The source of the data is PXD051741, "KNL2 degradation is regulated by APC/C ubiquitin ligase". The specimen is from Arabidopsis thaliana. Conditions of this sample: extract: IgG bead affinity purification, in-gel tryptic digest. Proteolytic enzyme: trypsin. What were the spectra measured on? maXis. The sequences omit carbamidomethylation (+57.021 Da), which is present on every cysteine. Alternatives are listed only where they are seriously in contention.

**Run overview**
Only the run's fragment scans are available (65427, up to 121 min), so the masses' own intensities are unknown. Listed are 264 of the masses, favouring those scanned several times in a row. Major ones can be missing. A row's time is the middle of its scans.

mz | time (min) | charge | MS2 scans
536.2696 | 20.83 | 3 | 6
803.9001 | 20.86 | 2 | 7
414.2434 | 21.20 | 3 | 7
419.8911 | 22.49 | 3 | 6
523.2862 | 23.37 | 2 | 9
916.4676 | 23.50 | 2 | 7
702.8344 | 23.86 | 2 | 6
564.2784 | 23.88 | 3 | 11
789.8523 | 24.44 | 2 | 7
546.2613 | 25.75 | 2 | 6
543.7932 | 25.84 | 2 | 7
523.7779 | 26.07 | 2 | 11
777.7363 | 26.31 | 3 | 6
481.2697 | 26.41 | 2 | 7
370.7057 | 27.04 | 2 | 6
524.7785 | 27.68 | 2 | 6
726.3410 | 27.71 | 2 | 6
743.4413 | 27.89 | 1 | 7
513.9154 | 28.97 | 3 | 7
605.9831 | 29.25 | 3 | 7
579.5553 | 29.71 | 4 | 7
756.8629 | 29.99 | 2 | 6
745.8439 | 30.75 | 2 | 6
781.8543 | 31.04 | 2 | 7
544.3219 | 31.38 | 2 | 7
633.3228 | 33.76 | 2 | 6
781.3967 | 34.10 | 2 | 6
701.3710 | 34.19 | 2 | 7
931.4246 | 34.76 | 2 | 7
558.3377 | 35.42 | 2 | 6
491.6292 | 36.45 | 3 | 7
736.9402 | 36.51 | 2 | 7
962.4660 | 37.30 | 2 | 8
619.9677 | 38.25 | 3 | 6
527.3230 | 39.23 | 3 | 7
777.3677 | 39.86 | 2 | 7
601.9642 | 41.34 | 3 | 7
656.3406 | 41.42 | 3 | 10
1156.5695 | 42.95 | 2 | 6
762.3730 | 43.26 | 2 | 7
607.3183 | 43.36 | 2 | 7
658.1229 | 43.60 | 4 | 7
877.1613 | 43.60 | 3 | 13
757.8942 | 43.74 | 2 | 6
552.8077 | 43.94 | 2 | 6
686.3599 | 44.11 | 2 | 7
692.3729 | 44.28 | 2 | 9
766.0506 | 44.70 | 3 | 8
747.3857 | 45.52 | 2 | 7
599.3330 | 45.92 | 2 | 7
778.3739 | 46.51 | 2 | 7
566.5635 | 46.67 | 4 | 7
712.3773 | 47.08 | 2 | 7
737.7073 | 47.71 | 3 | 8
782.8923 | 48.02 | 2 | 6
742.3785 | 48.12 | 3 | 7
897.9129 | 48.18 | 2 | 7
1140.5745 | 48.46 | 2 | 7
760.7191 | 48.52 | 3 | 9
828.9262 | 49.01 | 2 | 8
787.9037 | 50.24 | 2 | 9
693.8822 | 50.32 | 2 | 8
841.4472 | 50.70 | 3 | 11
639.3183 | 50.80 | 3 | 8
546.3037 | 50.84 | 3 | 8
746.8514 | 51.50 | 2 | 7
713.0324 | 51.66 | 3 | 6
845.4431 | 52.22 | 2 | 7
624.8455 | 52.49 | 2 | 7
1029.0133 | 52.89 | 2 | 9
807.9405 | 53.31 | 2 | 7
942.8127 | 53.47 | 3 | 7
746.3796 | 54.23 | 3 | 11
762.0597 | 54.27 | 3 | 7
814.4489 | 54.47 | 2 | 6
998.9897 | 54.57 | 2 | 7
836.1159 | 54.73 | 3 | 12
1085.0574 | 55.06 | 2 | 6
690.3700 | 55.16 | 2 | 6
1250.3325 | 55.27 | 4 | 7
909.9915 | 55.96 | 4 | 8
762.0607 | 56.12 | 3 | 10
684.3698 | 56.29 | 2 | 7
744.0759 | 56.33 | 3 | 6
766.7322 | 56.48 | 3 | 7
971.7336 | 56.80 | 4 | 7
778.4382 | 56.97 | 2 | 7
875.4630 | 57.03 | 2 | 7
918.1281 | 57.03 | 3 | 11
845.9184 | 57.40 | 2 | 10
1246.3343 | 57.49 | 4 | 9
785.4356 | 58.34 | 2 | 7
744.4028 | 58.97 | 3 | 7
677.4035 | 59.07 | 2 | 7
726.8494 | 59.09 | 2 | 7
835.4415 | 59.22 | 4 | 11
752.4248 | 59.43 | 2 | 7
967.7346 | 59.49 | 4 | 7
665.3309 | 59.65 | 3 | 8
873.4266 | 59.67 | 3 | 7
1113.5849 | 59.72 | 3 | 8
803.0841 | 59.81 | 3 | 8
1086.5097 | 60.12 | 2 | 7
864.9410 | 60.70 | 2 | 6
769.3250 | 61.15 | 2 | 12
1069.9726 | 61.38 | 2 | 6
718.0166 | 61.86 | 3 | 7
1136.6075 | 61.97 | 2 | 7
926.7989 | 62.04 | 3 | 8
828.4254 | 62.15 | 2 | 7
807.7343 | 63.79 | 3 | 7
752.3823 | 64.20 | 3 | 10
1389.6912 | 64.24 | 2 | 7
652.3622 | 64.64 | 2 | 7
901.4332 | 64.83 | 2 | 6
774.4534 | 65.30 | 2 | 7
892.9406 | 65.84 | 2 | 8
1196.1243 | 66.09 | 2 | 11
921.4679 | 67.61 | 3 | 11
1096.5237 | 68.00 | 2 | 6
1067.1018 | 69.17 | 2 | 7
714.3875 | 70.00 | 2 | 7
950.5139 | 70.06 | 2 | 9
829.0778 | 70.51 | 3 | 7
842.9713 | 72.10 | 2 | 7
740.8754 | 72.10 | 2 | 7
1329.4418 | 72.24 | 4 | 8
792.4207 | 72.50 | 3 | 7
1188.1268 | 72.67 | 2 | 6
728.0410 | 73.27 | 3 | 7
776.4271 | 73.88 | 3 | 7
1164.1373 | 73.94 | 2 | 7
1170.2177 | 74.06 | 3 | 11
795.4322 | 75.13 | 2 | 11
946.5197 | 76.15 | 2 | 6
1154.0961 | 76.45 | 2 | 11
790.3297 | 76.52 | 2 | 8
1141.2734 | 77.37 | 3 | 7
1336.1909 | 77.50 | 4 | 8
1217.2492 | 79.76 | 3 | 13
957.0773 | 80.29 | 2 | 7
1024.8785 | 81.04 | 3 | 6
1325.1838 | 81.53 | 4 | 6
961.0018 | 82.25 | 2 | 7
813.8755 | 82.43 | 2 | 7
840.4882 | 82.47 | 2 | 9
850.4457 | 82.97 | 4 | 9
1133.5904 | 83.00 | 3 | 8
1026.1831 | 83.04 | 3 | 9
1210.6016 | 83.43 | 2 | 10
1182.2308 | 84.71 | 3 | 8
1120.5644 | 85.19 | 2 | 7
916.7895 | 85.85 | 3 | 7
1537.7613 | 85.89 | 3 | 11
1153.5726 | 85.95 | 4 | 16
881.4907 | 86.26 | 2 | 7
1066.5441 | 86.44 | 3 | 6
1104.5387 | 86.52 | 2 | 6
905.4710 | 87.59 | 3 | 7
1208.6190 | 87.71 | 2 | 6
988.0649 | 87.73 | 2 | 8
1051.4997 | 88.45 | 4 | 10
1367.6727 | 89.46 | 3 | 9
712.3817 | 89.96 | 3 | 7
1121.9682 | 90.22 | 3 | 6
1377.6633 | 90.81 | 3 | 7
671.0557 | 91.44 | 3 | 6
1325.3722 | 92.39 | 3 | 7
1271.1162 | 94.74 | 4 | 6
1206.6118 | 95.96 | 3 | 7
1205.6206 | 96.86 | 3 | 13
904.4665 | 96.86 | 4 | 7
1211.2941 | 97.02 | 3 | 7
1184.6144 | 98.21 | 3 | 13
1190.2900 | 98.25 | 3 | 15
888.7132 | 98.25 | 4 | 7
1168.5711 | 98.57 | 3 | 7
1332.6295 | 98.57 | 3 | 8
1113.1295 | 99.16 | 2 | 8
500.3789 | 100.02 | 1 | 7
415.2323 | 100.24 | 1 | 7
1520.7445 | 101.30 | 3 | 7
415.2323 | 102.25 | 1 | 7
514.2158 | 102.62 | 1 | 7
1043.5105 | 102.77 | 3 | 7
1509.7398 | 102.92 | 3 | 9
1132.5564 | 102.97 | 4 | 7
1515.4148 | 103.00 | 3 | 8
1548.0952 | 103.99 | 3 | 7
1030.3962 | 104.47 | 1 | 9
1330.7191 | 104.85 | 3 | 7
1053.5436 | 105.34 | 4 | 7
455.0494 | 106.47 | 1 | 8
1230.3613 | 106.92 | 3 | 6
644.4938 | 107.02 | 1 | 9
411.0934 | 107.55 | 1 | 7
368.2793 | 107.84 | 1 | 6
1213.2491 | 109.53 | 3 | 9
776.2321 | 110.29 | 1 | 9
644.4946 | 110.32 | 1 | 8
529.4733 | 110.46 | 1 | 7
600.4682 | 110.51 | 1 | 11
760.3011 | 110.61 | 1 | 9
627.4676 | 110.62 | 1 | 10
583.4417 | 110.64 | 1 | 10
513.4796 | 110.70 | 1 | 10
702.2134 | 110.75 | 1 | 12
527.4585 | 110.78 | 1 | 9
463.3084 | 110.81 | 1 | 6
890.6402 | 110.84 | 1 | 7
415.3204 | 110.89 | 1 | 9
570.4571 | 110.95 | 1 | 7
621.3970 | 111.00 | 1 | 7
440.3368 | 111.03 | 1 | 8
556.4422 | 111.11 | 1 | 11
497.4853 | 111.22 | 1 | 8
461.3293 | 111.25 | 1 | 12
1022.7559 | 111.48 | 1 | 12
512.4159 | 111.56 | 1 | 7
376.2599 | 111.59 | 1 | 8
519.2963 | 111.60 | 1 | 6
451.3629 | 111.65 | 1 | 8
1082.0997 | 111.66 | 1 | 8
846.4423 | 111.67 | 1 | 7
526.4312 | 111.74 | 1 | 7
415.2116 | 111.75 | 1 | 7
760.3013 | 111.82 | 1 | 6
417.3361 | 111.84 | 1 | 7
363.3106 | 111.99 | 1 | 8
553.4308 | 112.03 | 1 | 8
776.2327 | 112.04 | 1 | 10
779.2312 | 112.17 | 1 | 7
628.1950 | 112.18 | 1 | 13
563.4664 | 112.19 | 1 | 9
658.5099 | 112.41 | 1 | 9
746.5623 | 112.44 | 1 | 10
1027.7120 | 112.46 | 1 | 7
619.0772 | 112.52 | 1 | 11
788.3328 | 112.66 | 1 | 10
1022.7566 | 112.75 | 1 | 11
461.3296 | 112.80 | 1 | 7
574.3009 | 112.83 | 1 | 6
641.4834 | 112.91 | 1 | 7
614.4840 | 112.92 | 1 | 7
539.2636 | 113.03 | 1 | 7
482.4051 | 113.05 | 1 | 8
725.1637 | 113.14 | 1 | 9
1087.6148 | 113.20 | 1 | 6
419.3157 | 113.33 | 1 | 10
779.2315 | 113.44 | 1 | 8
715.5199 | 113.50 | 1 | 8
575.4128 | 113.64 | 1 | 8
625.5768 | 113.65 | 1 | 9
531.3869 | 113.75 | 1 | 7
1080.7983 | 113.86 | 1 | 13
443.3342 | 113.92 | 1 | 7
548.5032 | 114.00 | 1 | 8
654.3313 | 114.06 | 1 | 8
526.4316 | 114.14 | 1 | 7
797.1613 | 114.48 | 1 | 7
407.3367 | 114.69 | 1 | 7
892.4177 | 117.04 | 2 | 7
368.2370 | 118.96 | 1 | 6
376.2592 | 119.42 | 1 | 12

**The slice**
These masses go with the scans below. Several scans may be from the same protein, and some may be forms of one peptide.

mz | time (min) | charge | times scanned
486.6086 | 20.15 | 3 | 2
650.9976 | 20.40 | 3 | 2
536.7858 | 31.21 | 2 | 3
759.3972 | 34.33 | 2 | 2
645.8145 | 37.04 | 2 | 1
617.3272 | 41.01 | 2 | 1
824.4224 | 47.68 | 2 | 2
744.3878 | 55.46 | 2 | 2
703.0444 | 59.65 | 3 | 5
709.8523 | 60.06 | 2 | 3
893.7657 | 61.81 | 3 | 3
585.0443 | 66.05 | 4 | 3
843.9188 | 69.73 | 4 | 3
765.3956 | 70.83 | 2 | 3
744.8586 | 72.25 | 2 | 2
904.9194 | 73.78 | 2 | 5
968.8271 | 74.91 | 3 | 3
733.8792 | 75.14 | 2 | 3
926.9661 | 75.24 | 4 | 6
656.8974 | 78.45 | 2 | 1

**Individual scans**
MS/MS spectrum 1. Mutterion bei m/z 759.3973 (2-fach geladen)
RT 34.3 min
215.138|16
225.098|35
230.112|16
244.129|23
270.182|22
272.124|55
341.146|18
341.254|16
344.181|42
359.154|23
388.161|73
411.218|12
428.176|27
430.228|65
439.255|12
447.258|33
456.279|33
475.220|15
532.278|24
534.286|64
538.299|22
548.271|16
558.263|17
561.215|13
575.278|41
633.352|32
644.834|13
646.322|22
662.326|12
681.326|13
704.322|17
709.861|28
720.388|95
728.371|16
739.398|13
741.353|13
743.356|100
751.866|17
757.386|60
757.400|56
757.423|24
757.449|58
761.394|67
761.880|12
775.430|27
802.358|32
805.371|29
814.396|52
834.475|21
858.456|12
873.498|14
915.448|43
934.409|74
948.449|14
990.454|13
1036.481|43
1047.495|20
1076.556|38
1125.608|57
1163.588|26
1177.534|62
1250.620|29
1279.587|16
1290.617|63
Labelled peaks: y4 = 430.228; y7 = 743.356; y8 = 814.396; y9 = 915.448; y11 = 1177.534; y12 = 1290.617; y13^2 = 709.861; b3 = 341.254; b4 = 456.279; b7 = 775.430; b4-NH3 = 439.255; b7-H2O = 757.423
ID: VKLDFTAPSEPGEK
Reliability: 0.99

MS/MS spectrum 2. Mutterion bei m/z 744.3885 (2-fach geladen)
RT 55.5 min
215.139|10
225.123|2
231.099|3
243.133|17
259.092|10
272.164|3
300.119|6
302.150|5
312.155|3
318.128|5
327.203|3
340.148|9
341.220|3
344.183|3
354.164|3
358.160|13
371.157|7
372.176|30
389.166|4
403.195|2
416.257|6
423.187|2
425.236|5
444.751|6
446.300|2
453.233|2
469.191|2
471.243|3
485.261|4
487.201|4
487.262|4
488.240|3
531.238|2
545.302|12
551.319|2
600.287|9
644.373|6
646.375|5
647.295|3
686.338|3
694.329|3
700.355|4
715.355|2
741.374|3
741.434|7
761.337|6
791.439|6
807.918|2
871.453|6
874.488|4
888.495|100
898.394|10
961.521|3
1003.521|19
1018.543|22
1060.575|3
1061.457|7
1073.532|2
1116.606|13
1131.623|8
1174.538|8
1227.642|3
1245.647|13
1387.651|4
Labelled peaks: y3 = 416.257; y4 = 545.302; y5 = 644.373; y6 = 791.439; y7 = 888.495; y7^2 = 444.751; y8 = 1003.521; y9 = 1116.606; y10 = 1245.647; b2 = 243.133; b3 = 372.176; b4 = 485.261; b5 = 600.287; y10-H2O = 1227.642; b2-H2O = 225.123; b3-H2O = 354.164; a2 = 215.139; a3 = 344.183; EELD internal = 487.201
ID: LEELDPFVEQIR
Reliability: 0.99
Probable co-eluting peptide: EEVLGSDIAEIVSK (2+, m/z 744.89): b2 = 259.092; b3 = 358.160; y4 = 446.300; b4 = 471.243; y6 = 646.375; y8 = 874.488; y9 = 961.521; y10 = 1018.543; y11 = 1131.623

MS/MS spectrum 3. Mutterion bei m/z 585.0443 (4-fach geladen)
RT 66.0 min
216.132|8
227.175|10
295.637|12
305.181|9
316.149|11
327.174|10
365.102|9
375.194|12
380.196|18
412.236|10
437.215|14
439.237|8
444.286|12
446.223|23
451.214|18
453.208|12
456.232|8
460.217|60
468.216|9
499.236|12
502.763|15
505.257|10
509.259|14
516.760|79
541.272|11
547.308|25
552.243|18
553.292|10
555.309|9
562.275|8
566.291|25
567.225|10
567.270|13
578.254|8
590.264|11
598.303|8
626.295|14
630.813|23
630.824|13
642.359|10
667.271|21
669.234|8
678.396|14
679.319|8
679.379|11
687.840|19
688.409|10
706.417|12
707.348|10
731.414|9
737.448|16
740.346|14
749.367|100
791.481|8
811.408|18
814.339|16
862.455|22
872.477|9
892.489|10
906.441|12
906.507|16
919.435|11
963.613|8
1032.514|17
Labelled peaks: y3 = 305.181; y5 = 547.308; y7 = 749.367; y7^2 = 375.194; y8 = 862.455; b4 = 453.208; b5 = 590.264; b5^2 = 295.637; b8 = 919.435; b8^2 = 460.217; b9 = 1032.514; b9^2 = 516.760; b10^2 = 566.291; b11^2 = 630.813; b12^2 = 687.840; y2-H2O = 216.132; b8-H2O^2 = 451.214; b12-NH3^2 = 679.319; a5 = 562.275; LSD internal = 316.149
ID: HLSDHLSELVENTLSDLEASK
Reliability: 0.99

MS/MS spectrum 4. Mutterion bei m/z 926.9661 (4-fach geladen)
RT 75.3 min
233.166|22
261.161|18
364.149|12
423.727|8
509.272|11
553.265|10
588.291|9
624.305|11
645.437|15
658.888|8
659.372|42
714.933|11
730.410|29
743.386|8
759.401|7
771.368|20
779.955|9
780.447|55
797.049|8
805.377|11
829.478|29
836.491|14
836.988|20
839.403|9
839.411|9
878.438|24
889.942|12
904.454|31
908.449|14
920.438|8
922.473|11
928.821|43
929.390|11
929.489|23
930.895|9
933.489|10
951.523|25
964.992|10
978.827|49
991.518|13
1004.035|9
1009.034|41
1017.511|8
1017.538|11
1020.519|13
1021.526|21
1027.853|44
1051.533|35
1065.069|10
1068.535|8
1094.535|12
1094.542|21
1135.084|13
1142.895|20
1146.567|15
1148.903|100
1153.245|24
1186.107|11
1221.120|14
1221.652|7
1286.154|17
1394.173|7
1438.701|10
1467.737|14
Labelled peaks: y6 = 659.372; y7 = 730.410; y8 = 829.478; y16^2 = 878.438; y26^2 = 1467.737; y26^3 = 978.827; y27^3 = 1027.853; y28^3 = 1051.533; y29^3 = 1094.542; b2 = 261.161; b4 = 553.265; b5 = 624.305; b6 = 771.368; b24^2 = 1438.701; b30^3 = 1148.903; y14-H2O^2 = 743.386; y19-NH3^2 = 1068.535; a2 = 233.166; precursor-H2O^4 = 922.473; YEA internal = 364.149
ID: FLYEAFPVESQLQHFLHDNFNAEVVAGVIENK
Reliability: 0.90

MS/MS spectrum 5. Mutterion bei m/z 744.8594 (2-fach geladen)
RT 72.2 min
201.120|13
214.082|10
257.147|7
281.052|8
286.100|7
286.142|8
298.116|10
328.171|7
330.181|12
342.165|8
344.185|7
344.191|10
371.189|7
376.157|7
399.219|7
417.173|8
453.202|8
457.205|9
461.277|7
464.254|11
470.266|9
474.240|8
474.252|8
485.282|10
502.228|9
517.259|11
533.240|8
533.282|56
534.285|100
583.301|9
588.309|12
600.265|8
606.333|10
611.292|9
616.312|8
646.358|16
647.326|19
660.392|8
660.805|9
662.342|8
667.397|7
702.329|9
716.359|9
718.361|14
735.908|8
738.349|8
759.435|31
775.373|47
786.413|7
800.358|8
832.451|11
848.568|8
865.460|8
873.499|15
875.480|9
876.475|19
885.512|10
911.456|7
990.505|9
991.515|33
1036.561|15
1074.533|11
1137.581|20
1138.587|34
Labelled peaks: y6 = 647.326; y7 = 718.361; y8 = 775.373; y10 = 1074.533; b3 = 286.142; a2 = 201.120
ID: DLGEWIGASSHGLF
Reliability: 0.80

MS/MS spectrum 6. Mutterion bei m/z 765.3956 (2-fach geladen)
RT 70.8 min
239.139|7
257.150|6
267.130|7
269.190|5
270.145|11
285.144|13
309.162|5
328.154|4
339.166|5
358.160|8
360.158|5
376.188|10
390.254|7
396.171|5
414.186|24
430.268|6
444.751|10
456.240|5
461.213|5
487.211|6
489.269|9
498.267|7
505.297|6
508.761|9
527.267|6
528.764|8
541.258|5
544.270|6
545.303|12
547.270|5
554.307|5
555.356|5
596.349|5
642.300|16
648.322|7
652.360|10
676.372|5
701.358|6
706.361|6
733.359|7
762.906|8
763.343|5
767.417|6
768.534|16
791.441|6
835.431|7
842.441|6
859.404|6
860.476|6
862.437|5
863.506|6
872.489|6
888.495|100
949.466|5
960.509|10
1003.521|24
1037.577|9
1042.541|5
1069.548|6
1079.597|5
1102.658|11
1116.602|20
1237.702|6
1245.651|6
Relative to scan 2, the neutral mass is about 42.01 Da heavier. The peaks in common include scan 2's y4, y6, y7, y7^2, y8, y9 and y10. Shifted by that mass: scan 2's b2 to 285.144, b3 to 414.186, b4 to 527.267, b5 to 642.300.
Labelled peaks: y4 = 545.303; y6 = 791.441; y7 = 888.495; y7^2 = 444.751; y8 = 1003.521; y9 = 1116.602; y10 = 1245.651; b2 = 285.144; b3 = 414.186; b4 = 527.267; b5 = 642.300; b2-H2O = 267.130; a2 = 257.150; ELD internal = 358.160; DPF internal = 360.158; FVE internal = 376.188
ID: [Acetyl]-LEELDPFVEQIR
Reliability: 0.80

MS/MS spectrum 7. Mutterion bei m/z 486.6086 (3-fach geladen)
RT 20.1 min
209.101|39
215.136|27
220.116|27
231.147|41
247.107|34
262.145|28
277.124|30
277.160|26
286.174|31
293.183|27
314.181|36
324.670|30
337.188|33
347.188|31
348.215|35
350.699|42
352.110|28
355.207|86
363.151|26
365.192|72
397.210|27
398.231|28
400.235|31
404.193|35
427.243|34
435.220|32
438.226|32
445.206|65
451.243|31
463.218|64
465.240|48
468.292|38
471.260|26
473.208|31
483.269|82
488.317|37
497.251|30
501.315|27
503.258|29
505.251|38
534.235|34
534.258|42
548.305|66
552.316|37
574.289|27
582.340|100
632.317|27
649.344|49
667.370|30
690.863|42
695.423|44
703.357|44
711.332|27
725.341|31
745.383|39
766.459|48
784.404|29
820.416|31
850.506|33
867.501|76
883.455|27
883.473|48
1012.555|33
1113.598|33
Labelled peaks: y3 = 355.207; y4 = 483.269; y5 = 582.340; y6 = 695.423; y6^2 = 348.215; y7 = 766.459; y8 = 867.501; b10^2 = 552.316; y9-H2O = 1012.555; y10-H2O = 1113.598; b5-NH3 = 574.289; b7-H2O = 745.383; VQH internal = 365.192; PTYT internal = 463.218; PTYTA internal = 534.258
ID: TKPTYTAIVQHAK
Reliability: 0.99

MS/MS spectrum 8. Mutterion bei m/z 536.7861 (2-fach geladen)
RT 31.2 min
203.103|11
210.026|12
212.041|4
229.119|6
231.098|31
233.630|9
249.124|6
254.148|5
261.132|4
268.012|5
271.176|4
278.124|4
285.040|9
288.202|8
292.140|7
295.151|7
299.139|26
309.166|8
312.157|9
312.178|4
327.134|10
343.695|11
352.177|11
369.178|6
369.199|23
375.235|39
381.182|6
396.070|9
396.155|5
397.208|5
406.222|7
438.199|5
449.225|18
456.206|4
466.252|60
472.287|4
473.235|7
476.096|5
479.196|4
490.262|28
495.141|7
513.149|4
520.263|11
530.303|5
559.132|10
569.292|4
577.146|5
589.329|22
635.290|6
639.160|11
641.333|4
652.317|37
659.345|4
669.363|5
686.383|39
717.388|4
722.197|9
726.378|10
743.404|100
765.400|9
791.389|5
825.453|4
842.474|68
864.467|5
Labelled peaks: y2 = 288.202; y3 = 375.235; y4 = 490.262; y5 = 589.329; y6 = 686.383; y6^2 = 343.695; y7 = 743.404; y8 = 842.474; b2 = 231.098; y2-NH3 = 271.176; y4-NH3 = 473.235; y6-NH3 = 669.363; y7-NH3 = 726.378; y8-NH3 = 825.453; b3-H2O = 312.157; b4-H2O = 369.178; a2 = 203.103; EV internal = 229.119; VGP internal = 254.148
ID: TEVGPVDSLR
Reliability: 0.99

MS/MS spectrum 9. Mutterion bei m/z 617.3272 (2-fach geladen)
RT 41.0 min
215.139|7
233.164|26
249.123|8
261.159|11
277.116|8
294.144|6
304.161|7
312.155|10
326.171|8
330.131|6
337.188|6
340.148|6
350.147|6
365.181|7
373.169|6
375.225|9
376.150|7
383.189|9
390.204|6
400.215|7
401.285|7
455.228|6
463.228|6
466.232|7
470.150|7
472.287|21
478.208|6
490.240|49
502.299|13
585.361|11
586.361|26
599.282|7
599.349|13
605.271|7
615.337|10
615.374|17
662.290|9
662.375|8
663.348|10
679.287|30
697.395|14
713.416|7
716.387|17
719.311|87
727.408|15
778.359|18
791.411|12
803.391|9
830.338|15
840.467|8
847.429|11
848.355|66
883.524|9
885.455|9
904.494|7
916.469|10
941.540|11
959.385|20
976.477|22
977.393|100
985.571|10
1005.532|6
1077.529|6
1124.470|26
Labelled peaks: y2 = 304.161; y5 = 663.348; y6 = 791.411; y7 = 904.494; y8 = 1005.532; y3-NH3 = 400.215; y5-CH4SO = 599.349; y6-CH4SO = 727.408; y8-CH4SO = 941.540; b3-H2O = 312.155
ID: EVTLQVM[Oxidation]LER
Reliability: 0.70

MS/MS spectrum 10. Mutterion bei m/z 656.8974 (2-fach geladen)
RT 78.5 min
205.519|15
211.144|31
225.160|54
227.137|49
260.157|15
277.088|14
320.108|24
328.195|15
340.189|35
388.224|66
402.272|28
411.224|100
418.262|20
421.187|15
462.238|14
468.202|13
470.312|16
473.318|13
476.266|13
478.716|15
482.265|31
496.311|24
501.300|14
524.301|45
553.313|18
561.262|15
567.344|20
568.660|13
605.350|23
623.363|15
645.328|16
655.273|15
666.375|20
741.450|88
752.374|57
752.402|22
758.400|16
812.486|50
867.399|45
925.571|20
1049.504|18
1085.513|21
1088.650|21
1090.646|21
Labelled peaks: y4 = 402.272; y7 = 741.450; y8 = 812.486; y9 = 925.571; b2 = 225.160; b3 = 388.224; PLE internal = 340.189; APLE internal = 411.224
ID: [Delta:H(2)C(2)]-VVYIAPLEAIAK
Reliability: 0.35

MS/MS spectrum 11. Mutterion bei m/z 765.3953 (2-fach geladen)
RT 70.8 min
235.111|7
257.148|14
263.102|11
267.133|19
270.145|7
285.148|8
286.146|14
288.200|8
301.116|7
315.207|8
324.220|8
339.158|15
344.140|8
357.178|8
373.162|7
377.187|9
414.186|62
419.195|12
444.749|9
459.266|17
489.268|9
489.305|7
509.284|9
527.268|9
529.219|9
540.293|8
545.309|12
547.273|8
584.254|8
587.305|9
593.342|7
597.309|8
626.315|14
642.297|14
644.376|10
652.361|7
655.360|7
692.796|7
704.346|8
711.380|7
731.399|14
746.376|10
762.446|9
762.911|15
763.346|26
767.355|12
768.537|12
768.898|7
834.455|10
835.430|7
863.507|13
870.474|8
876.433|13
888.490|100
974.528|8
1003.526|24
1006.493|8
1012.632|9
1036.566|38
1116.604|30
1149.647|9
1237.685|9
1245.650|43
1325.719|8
Compared with scan 2, this peptide measures about 42.01 Da heavier. The peaks in common include that scan's y4, y5, y7, y7^2, y8, y9 and y10. Moved by the same mass: scan 2's b2 to 285.148, b3 to 414.186, b4 to 527.268, b5 to 642.297.
Labelled peaks: y2 = 288.200; y4 = 545.309; y5 = 644.376; y7 = 888.490; y7^2 = 444.749; y8 = 1003.526; y9 = 1116.604; y10 = 1245.650; b2 = 285.148; b3 = 414.186; b4 = 527.268; b5 = 642.297; y7-H2O = 870.474; b2-H2O = 267.133; a2 = 257.148; VEQ internal = 357.178
ID: [Acetyl]-LEELDPFVEQIR
Reliability: 0.85

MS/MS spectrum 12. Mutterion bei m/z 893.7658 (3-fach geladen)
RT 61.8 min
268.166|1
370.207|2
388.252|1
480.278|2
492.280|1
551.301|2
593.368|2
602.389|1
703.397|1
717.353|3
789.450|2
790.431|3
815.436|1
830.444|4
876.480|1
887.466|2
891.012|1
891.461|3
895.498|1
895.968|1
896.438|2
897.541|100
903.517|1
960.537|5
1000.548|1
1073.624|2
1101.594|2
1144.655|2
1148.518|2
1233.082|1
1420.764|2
Labelled peaks: y7 = 789.450; y8 = 876.480; y10 = 1101.594; y10^2 = 551.301; y22^2 = 1233.082; b8 = 815.436; b3-H2O = 268.166
ID: LTAVDLMAYSHM[Oxidation]DNPQSPDFLLGK
Reliability: 0.50
Also possible: LTAVDLM[Oxidation]AYSHMDNPQSPDFLLGK - 0.10
The doubt is over which residue is modified.

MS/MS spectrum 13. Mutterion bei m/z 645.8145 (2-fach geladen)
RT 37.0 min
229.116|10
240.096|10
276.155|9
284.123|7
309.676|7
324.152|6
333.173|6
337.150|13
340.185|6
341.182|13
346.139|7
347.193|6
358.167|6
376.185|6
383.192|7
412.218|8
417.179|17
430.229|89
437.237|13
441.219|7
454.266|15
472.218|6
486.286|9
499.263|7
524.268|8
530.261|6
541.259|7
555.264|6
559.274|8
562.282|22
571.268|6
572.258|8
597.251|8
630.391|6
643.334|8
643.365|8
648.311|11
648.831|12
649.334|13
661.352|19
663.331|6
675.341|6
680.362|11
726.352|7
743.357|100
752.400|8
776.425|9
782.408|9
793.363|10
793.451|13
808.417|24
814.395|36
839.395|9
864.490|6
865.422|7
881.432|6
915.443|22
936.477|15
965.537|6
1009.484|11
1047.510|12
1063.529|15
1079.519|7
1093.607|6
Against scan 1, this peptide measures about 227.17 Da lighter. Recurring here: that scan's y4, y7, y8 and y9. Moved by the same mass: that scan's b4 to 229.116 (b2 here).
Labelled peaks: y2 = 276.155; y3 = 333.173; y4 = 430.229; y5 = 559.274; y7 = 743.357; y8 = 814.395; y9 = 915.443; b2 = 229.116; b3 = 376.185; y4-H2O = 412.218; y5-H2O = 541.259; b5-H2O = 530.261; EPG internal = 284.123; PSEPGE internal = 597.251
ID: LDFTAPSEPGEK
Reliability: 0.99

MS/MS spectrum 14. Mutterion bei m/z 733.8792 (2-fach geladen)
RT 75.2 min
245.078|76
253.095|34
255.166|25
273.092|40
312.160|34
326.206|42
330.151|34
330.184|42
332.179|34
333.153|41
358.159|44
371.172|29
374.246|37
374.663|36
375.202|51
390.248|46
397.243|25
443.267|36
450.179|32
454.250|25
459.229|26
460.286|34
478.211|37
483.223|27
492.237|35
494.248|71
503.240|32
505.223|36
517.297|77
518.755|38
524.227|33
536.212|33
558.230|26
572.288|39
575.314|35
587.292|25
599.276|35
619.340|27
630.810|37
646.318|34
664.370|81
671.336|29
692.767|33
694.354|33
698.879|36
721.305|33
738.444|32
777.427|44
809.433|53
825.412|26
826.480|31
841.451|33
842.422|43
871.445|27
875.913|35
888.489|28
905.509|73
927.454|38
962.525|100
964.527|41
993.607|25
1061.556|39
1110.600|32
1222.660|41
Labelled peaks: y4 = 460.286; y5 = 517.297; y6 = 664.370; y8 = 905.509; y9 = 962.525; y11 = 1222.660; b2 = 245.078; b3 = 358.159; b4 = 505.223; y8-NH3 = 888.489; FGQ internal = 333.153
ID: DELFGQLFGALEK
Reliability: 0.99

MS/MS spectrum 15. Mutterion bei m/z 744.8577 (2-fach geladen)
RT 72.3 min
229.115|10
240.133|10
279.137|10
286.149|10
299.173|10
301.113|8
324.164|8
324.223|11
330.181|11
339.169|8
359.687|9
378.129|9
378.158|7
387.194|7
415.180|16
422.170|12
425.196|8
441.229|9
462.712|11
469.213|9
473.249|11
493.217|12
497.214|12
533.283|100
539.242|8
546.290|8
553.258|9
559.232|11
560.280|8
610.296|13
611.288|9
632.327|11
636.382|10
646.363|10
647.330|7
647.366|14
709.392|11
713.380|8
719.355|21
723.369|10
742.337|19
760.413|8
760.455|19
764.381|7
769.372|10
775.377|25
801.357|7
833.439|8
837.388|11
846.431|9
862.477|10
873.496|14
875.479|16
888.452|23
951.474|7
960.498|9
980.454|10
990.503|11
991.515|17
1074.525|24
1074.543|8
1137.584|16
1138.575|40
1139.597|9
Labelled peaks: y4 = 473.249; y5 = 560.280; y7^2 = 359.687; y8 = 775.377; y9 = 888.452; y10 = 1074.543; b2 = 229.115; b4 = 415.180
ID: DLGEWIGASSHGLF
Reliability: 0.90

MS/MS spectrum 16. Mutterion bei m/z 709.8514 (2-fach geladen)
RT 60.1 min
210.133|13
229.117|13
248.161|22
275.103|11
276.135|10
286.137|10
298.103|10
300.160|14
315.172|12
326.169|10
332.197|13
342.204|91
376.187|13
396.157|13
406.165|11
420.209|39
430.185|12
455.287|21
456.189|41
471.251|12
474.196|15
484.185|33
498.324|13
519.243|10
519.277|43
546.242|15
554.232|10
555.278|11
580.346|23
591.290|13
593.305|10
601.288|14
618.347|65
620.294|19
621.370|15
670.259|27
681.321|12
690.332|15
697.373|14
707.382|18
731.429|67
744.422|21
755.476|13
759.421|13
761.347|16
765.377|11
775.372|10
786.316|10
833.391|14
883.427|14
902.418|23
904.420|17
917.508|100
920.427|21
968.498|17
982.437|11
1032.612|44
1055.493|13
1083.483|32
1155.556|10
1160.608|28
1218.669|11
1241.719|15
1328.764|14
Labelled peaks: y2 = 248.161; y4 = 420.209; y5 = 519.277; y6 = 618.347; y7 = 731.429; y8 = 917.508; y10 = 1160.608; b3-H2O = 298.103; b4-H2O = 484.185; b5-H2O = 670.259; GWW internal = 430.185
ID: EEGWWLVVGDTK
Reliability: 0.99

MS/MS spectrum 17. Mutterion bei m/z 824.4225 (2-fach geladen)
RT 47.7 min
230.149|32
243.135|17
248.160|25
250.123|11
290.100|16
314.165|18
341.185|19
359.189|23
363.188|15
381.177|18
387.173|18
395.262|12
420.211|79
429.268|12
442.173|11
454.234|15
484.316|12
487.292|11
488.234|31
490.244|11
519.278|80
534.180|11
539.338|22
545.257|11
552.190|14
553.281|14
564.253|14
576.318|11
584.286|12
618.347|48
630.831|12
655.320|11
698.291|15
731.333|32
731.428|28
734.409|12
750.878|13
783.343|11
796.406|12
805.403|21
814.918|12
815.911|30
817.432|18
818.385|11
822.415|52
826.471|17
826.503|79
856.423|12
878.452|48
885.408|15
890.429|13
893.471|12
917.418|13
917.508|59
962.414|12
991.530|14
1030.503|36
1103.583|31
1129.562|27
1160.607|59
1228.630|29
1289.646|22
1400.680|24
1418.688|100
Relative to scan 16, the neutral mass is about 229.14 Da heavier. Recurring here: that scan's y2, y4, y5, y6, y7, y8 and y10.
Labelled peaks: y2 = 248.160; y3 = 363.188; y4 = 420.211; y5 = 519.278; y6 = 618.347; y7 = 731.428; y8 = 917.508; y9 = 1103.583; y10 = 1160.607; y11 = 1289.646; y12 = 1418.688; b2 = 230.149; b3 = 359.189; b4 = 488.234; b5 = 545.257; b6 = 731.333; b7 = 917.418; b8 = 1030.503; b9 = 1129.562; b10 = 1228.630; b12 = 1400.680; b3-H2O = 341.185; precursor-NH3^2 = 815.911
ID: TKEEGWWLVVGDTK
Reliability: 0.99

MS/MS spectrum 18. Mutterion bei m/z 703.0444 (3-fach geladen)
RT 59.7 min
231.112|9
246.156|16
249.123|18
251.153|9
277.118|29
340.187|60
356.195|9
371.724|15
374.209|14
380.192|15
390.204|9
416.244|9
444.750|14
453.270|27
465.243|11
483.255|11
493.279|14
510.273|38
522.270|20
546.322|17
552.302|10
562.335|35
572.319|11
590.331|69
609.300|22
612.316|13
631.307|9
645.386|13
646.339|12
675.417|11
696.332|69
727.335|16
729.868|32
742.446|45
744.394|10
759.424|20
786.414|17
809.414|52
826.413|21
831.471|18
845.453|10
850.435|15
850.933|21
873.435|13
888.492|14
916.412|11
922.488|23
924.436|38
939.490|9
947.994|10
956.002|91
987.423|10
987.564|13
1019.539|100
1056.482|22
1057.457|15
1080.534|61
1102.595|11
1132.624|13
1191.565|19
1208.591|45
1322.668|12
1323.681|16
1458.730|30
Labelled peaks: y2 = 246.156; y4 = 522.270; y5 = 609.300; y6 = 696.332; y7 = 809.414; y8 = 924.436; y10 = 1080.534; y11 = 1208.591; y13 = 1458.730; y13^2 = 729.868; y14^2 = 786.414; y15^2 = 850.933; y17^2 = 956.002; y11-NH3 = 1191.565; b17-H2O^2 = 922.488; PLE internal = 340.187; EIH internal = 380.192; PLEI internal = 453.270; LEIH internal = 493.279; PLEIH internal = 590.331
ID: PVPLEIHIQGVDISSFEAR
Reliability: 0.99

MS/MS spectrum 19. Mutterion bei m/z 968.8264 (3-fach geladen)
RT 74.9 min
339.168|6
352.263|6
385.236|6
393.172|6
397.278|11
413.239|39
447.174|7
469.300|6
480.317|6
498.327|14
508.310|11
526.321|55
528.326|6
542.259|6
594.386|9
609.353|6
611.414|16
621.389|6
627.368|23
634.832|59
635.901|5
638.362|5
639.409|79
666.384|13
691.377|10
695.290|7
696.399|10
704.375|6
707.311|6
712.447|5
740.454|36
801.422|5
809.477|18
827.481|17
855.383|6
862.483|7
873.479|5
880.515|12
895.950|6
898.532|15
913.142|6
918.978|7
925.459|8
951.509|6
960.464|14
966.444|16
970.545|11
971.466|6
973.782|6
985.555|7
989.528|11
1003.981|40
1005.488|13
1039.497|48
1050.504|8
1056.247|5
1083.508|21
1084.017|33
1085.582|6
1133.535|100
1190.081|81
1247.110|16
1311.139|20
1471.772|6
Labelled peaks: y11^2 = 634.832; y12^2 = 691.377; y15^2 = 895.950; y16^2 = 960.464; y17^2 = 1003.981; y18^2 = 1039.497; y20^2 = 1133.535; y21^2 = 1190.081; y23^2 = 1311.139; b4 = 413.239; b5 = 526.321; b6 = 639.409; b7 = 740.454; b8 = 827.481; b9 = 898.532; b10 = 985.555; b5-H2O = 508.310; b6-H2O = 621.389; b8-H2O = 809.477; b9-H2O = 880.515; a5 = 498.327; a6 = 611.414; LLEI internal = 469.300
ID: GLLEILTSASEYDMIPIRPGEEDTVR
Reliability: 0.90

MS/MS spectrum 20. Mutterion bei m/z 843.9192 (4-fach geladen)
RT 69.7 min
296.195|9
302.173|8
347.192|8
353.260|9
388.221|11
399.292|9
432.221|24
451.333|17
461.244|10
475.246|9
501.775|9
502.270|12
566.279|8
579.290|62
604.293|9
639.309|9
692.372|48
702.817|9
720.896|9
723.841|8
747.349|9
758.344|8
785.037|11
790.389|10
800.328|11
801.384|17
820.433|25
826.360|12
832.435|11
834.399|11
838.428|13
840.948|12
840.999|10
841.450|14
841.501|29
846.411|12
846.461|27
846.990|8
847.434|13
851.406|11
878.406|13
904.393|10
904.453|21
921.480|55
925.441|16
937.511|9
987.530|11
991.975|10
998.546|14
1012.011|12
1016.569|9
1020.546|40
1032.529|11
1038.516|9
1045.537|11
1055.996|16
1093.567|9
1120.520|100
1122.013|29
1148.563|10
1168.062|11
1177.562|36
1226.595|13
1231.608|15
Labelled peaks: y4 = 432.221; y5 = 579.290; y6 = 692.372; y7 = 820.433; y8 = 921.480; y8^2 = 461.244; y9 = 1020.546; b15^2 = 834.399; b18^2 = 991.975; b19^2 = 1055.996; b20^2 = 1120.520; b20^3 = 747.349; b21^3 = 785.037; b22^2 = 1226.595; y8-NH3 = 904.453; y9-H2O^2 = 501.775; y9-NH3^2 = 502.270; b17-H2O^2 = 925.441; b21-H2O^2 = 1168.062
ID: ETLCHGIGYLHEGLSSLDQEIVTQLFEAGR
Reliability: 0.90

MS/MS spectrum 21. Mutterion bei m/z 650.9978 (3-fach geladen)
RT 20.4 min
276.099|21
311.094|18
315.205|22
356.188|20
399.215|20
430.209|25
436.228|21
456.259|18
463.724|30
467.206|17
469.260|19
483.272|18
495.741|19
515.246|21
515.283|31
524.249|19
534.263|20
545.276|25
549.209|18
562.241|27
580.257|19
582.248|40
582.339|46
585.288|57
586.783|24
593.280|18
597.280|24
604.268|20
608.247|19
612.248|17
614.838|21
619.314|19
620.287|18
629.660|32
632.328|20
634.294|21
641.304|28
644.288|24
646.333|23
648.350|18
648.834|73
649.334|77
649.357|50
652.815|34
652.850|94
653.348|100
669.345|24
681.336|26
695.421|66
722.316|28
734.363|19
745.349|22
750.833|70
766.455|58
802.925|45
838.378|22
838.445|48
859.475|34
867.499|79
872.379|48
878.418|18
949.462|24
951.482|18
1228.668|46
Compared with scan 7, this peptide measures about 493.17 Da heavier. The peaks in common include scan 7's y4, y5, y6, y7 and y8.
Labelled peaks: y4 = 483.272; y5 = 582.339; y6 = 695.421; y7 = 766.455; y8 = 867.499; y11 = 1228.668; y11^2 = 614.838; y14^2 = 802.925; y15^2 = 838.445; b2 = 276.099; precursor-CH4SO^3 = 629.660; VQHA internal = 436.228
ID: M[Oxidation]QAM[Oxidation]TKPTYTAIVQHAK
Reliability: 0.99

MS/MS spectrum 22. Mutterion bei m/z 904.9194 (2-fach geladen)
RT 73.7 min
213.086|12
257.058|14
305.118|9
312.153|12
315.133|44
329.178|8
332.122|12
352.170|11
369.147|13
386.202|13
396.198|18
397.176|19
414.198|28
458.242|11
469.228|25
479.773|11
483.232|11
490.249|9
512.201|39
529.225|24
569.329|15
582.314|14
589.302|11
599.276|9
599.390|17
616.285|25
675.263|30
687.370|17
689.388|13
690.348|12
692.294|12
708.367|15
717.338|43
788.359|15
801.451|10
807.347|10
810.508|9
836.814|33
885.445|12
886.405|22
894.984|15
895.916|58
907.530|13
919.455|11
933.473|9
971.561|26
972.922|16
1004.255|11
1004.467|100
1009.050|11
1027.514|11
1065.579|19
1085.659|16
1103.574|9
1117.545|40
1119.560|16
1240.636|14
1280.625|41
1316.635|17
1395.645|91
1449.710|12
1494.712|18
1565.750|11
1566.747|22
Labelled peaks: y3 = 469.228; y4 = 616.285; y5 = 717.338; y7 = 1004.467; y8 = 1117.545; y9 = 1280.625; y10 = 1395.645; y11 = 1494.712; y12 = 1565.750; b3 = 315.133; b4 = 414.198; b5 = 529.225; b6 = 692.294; y4-NH3 = 599.276; y6-NH3 = 886.405; b4-NH3 = 397.176; b5-NH3 = 512.201; b6-NH3 = 675.263; b7-NH3 = 788.359; a4 = 386.202; precursor-H2O^2 = 895.916
ID: QDAVDYLTWTFMYR
Reliability: 0.99

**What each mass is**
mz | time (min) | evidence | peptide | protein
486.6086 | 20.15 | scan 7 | TKPTYTAIVQHAK | BRR2A (or a close relative)
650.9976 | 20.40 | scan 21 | M[Oxidation]QAM[Oxidation]TKPTYTAIVQHAK | BRR2A (or a close relative)
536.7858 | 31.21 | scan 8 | TEVGPVDSLR | BRR2A
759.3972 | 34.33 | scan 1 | VKLDFTAPSEPGEK | BRR2A
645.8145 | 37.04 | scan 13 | LDFTAPSEPGEK | BRR2A
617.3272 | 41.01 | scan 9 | EVTLQVM[Oxidation]LER (uncertain) | BRR2A, if the peptide is right
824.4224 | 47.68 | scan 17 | TKEEGWWLVVGDTK | BRR2A
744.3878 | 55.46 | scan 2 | LEELDPFVEQIR | BRR2A
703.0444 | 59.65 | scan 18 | PVPLEIHIQGVDISSFEAR | BRR2A
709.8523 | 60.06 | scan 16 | EEGWWLVVGDTK | BRR2A
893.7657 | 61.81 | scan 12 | LTAVDLMAYSHM[Oxidation]DNPQSPDFLLGK (uncertain) | BRR2A, if the peptide is right
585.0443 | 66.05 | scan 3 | HLSDHLSELVENTLSDLEASK | BRR2A
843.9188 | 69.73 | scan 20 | ETLCHGIGYLHEGLSSLDQEIVTQLFEAGR | BRR2A
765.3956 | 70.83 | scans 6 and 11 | [Acetyl]-LEELDPFVEQIR | BRR2A
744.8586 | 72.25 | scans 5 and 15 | DLGEWIGASSHGLF | BRR2A
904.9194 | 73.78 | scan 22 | QDAVDYLTWTFMYR | BRR2A
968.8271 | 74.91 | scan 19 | GLLEILTSASEYDMIPIRPGEEDTVR | BRR2A
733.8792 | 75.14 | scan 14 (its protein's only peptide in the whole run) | DELFGQLFGALEK | TPR8 (rests on one peptide)
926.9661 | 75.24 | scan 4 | FLYEAFPVESQLQHFLHDNFNAEVVAGVIENK | BRR2A
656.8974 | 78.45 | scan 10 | [Delta:H(2)C(2)]-VVYIAPLEAIAK (only a guess) | BRR2A (or a close relative), if the peptide is right

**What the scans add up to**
- Scans 1, 2, 3, 4, 7, 8, 11, 13, 15, 16, 17, 18, 19, 20, 21 and 22: 15 peptides of DExH-box ATP-dependent RNA helicase DExH12 (BRR2A, Q9SYP1). These scans cover residues 1524-1537, 1545-1580, 1621-1632, 1638-1667, 1744-1789, 1807-1827, 1871-1896, 2079-2088, 2092-2105 and 2123-2136 of its 2171 residues. 2 of the peptides could also come from a close relative. Scans 5, 6, 9, 10 and 12 may belong here too.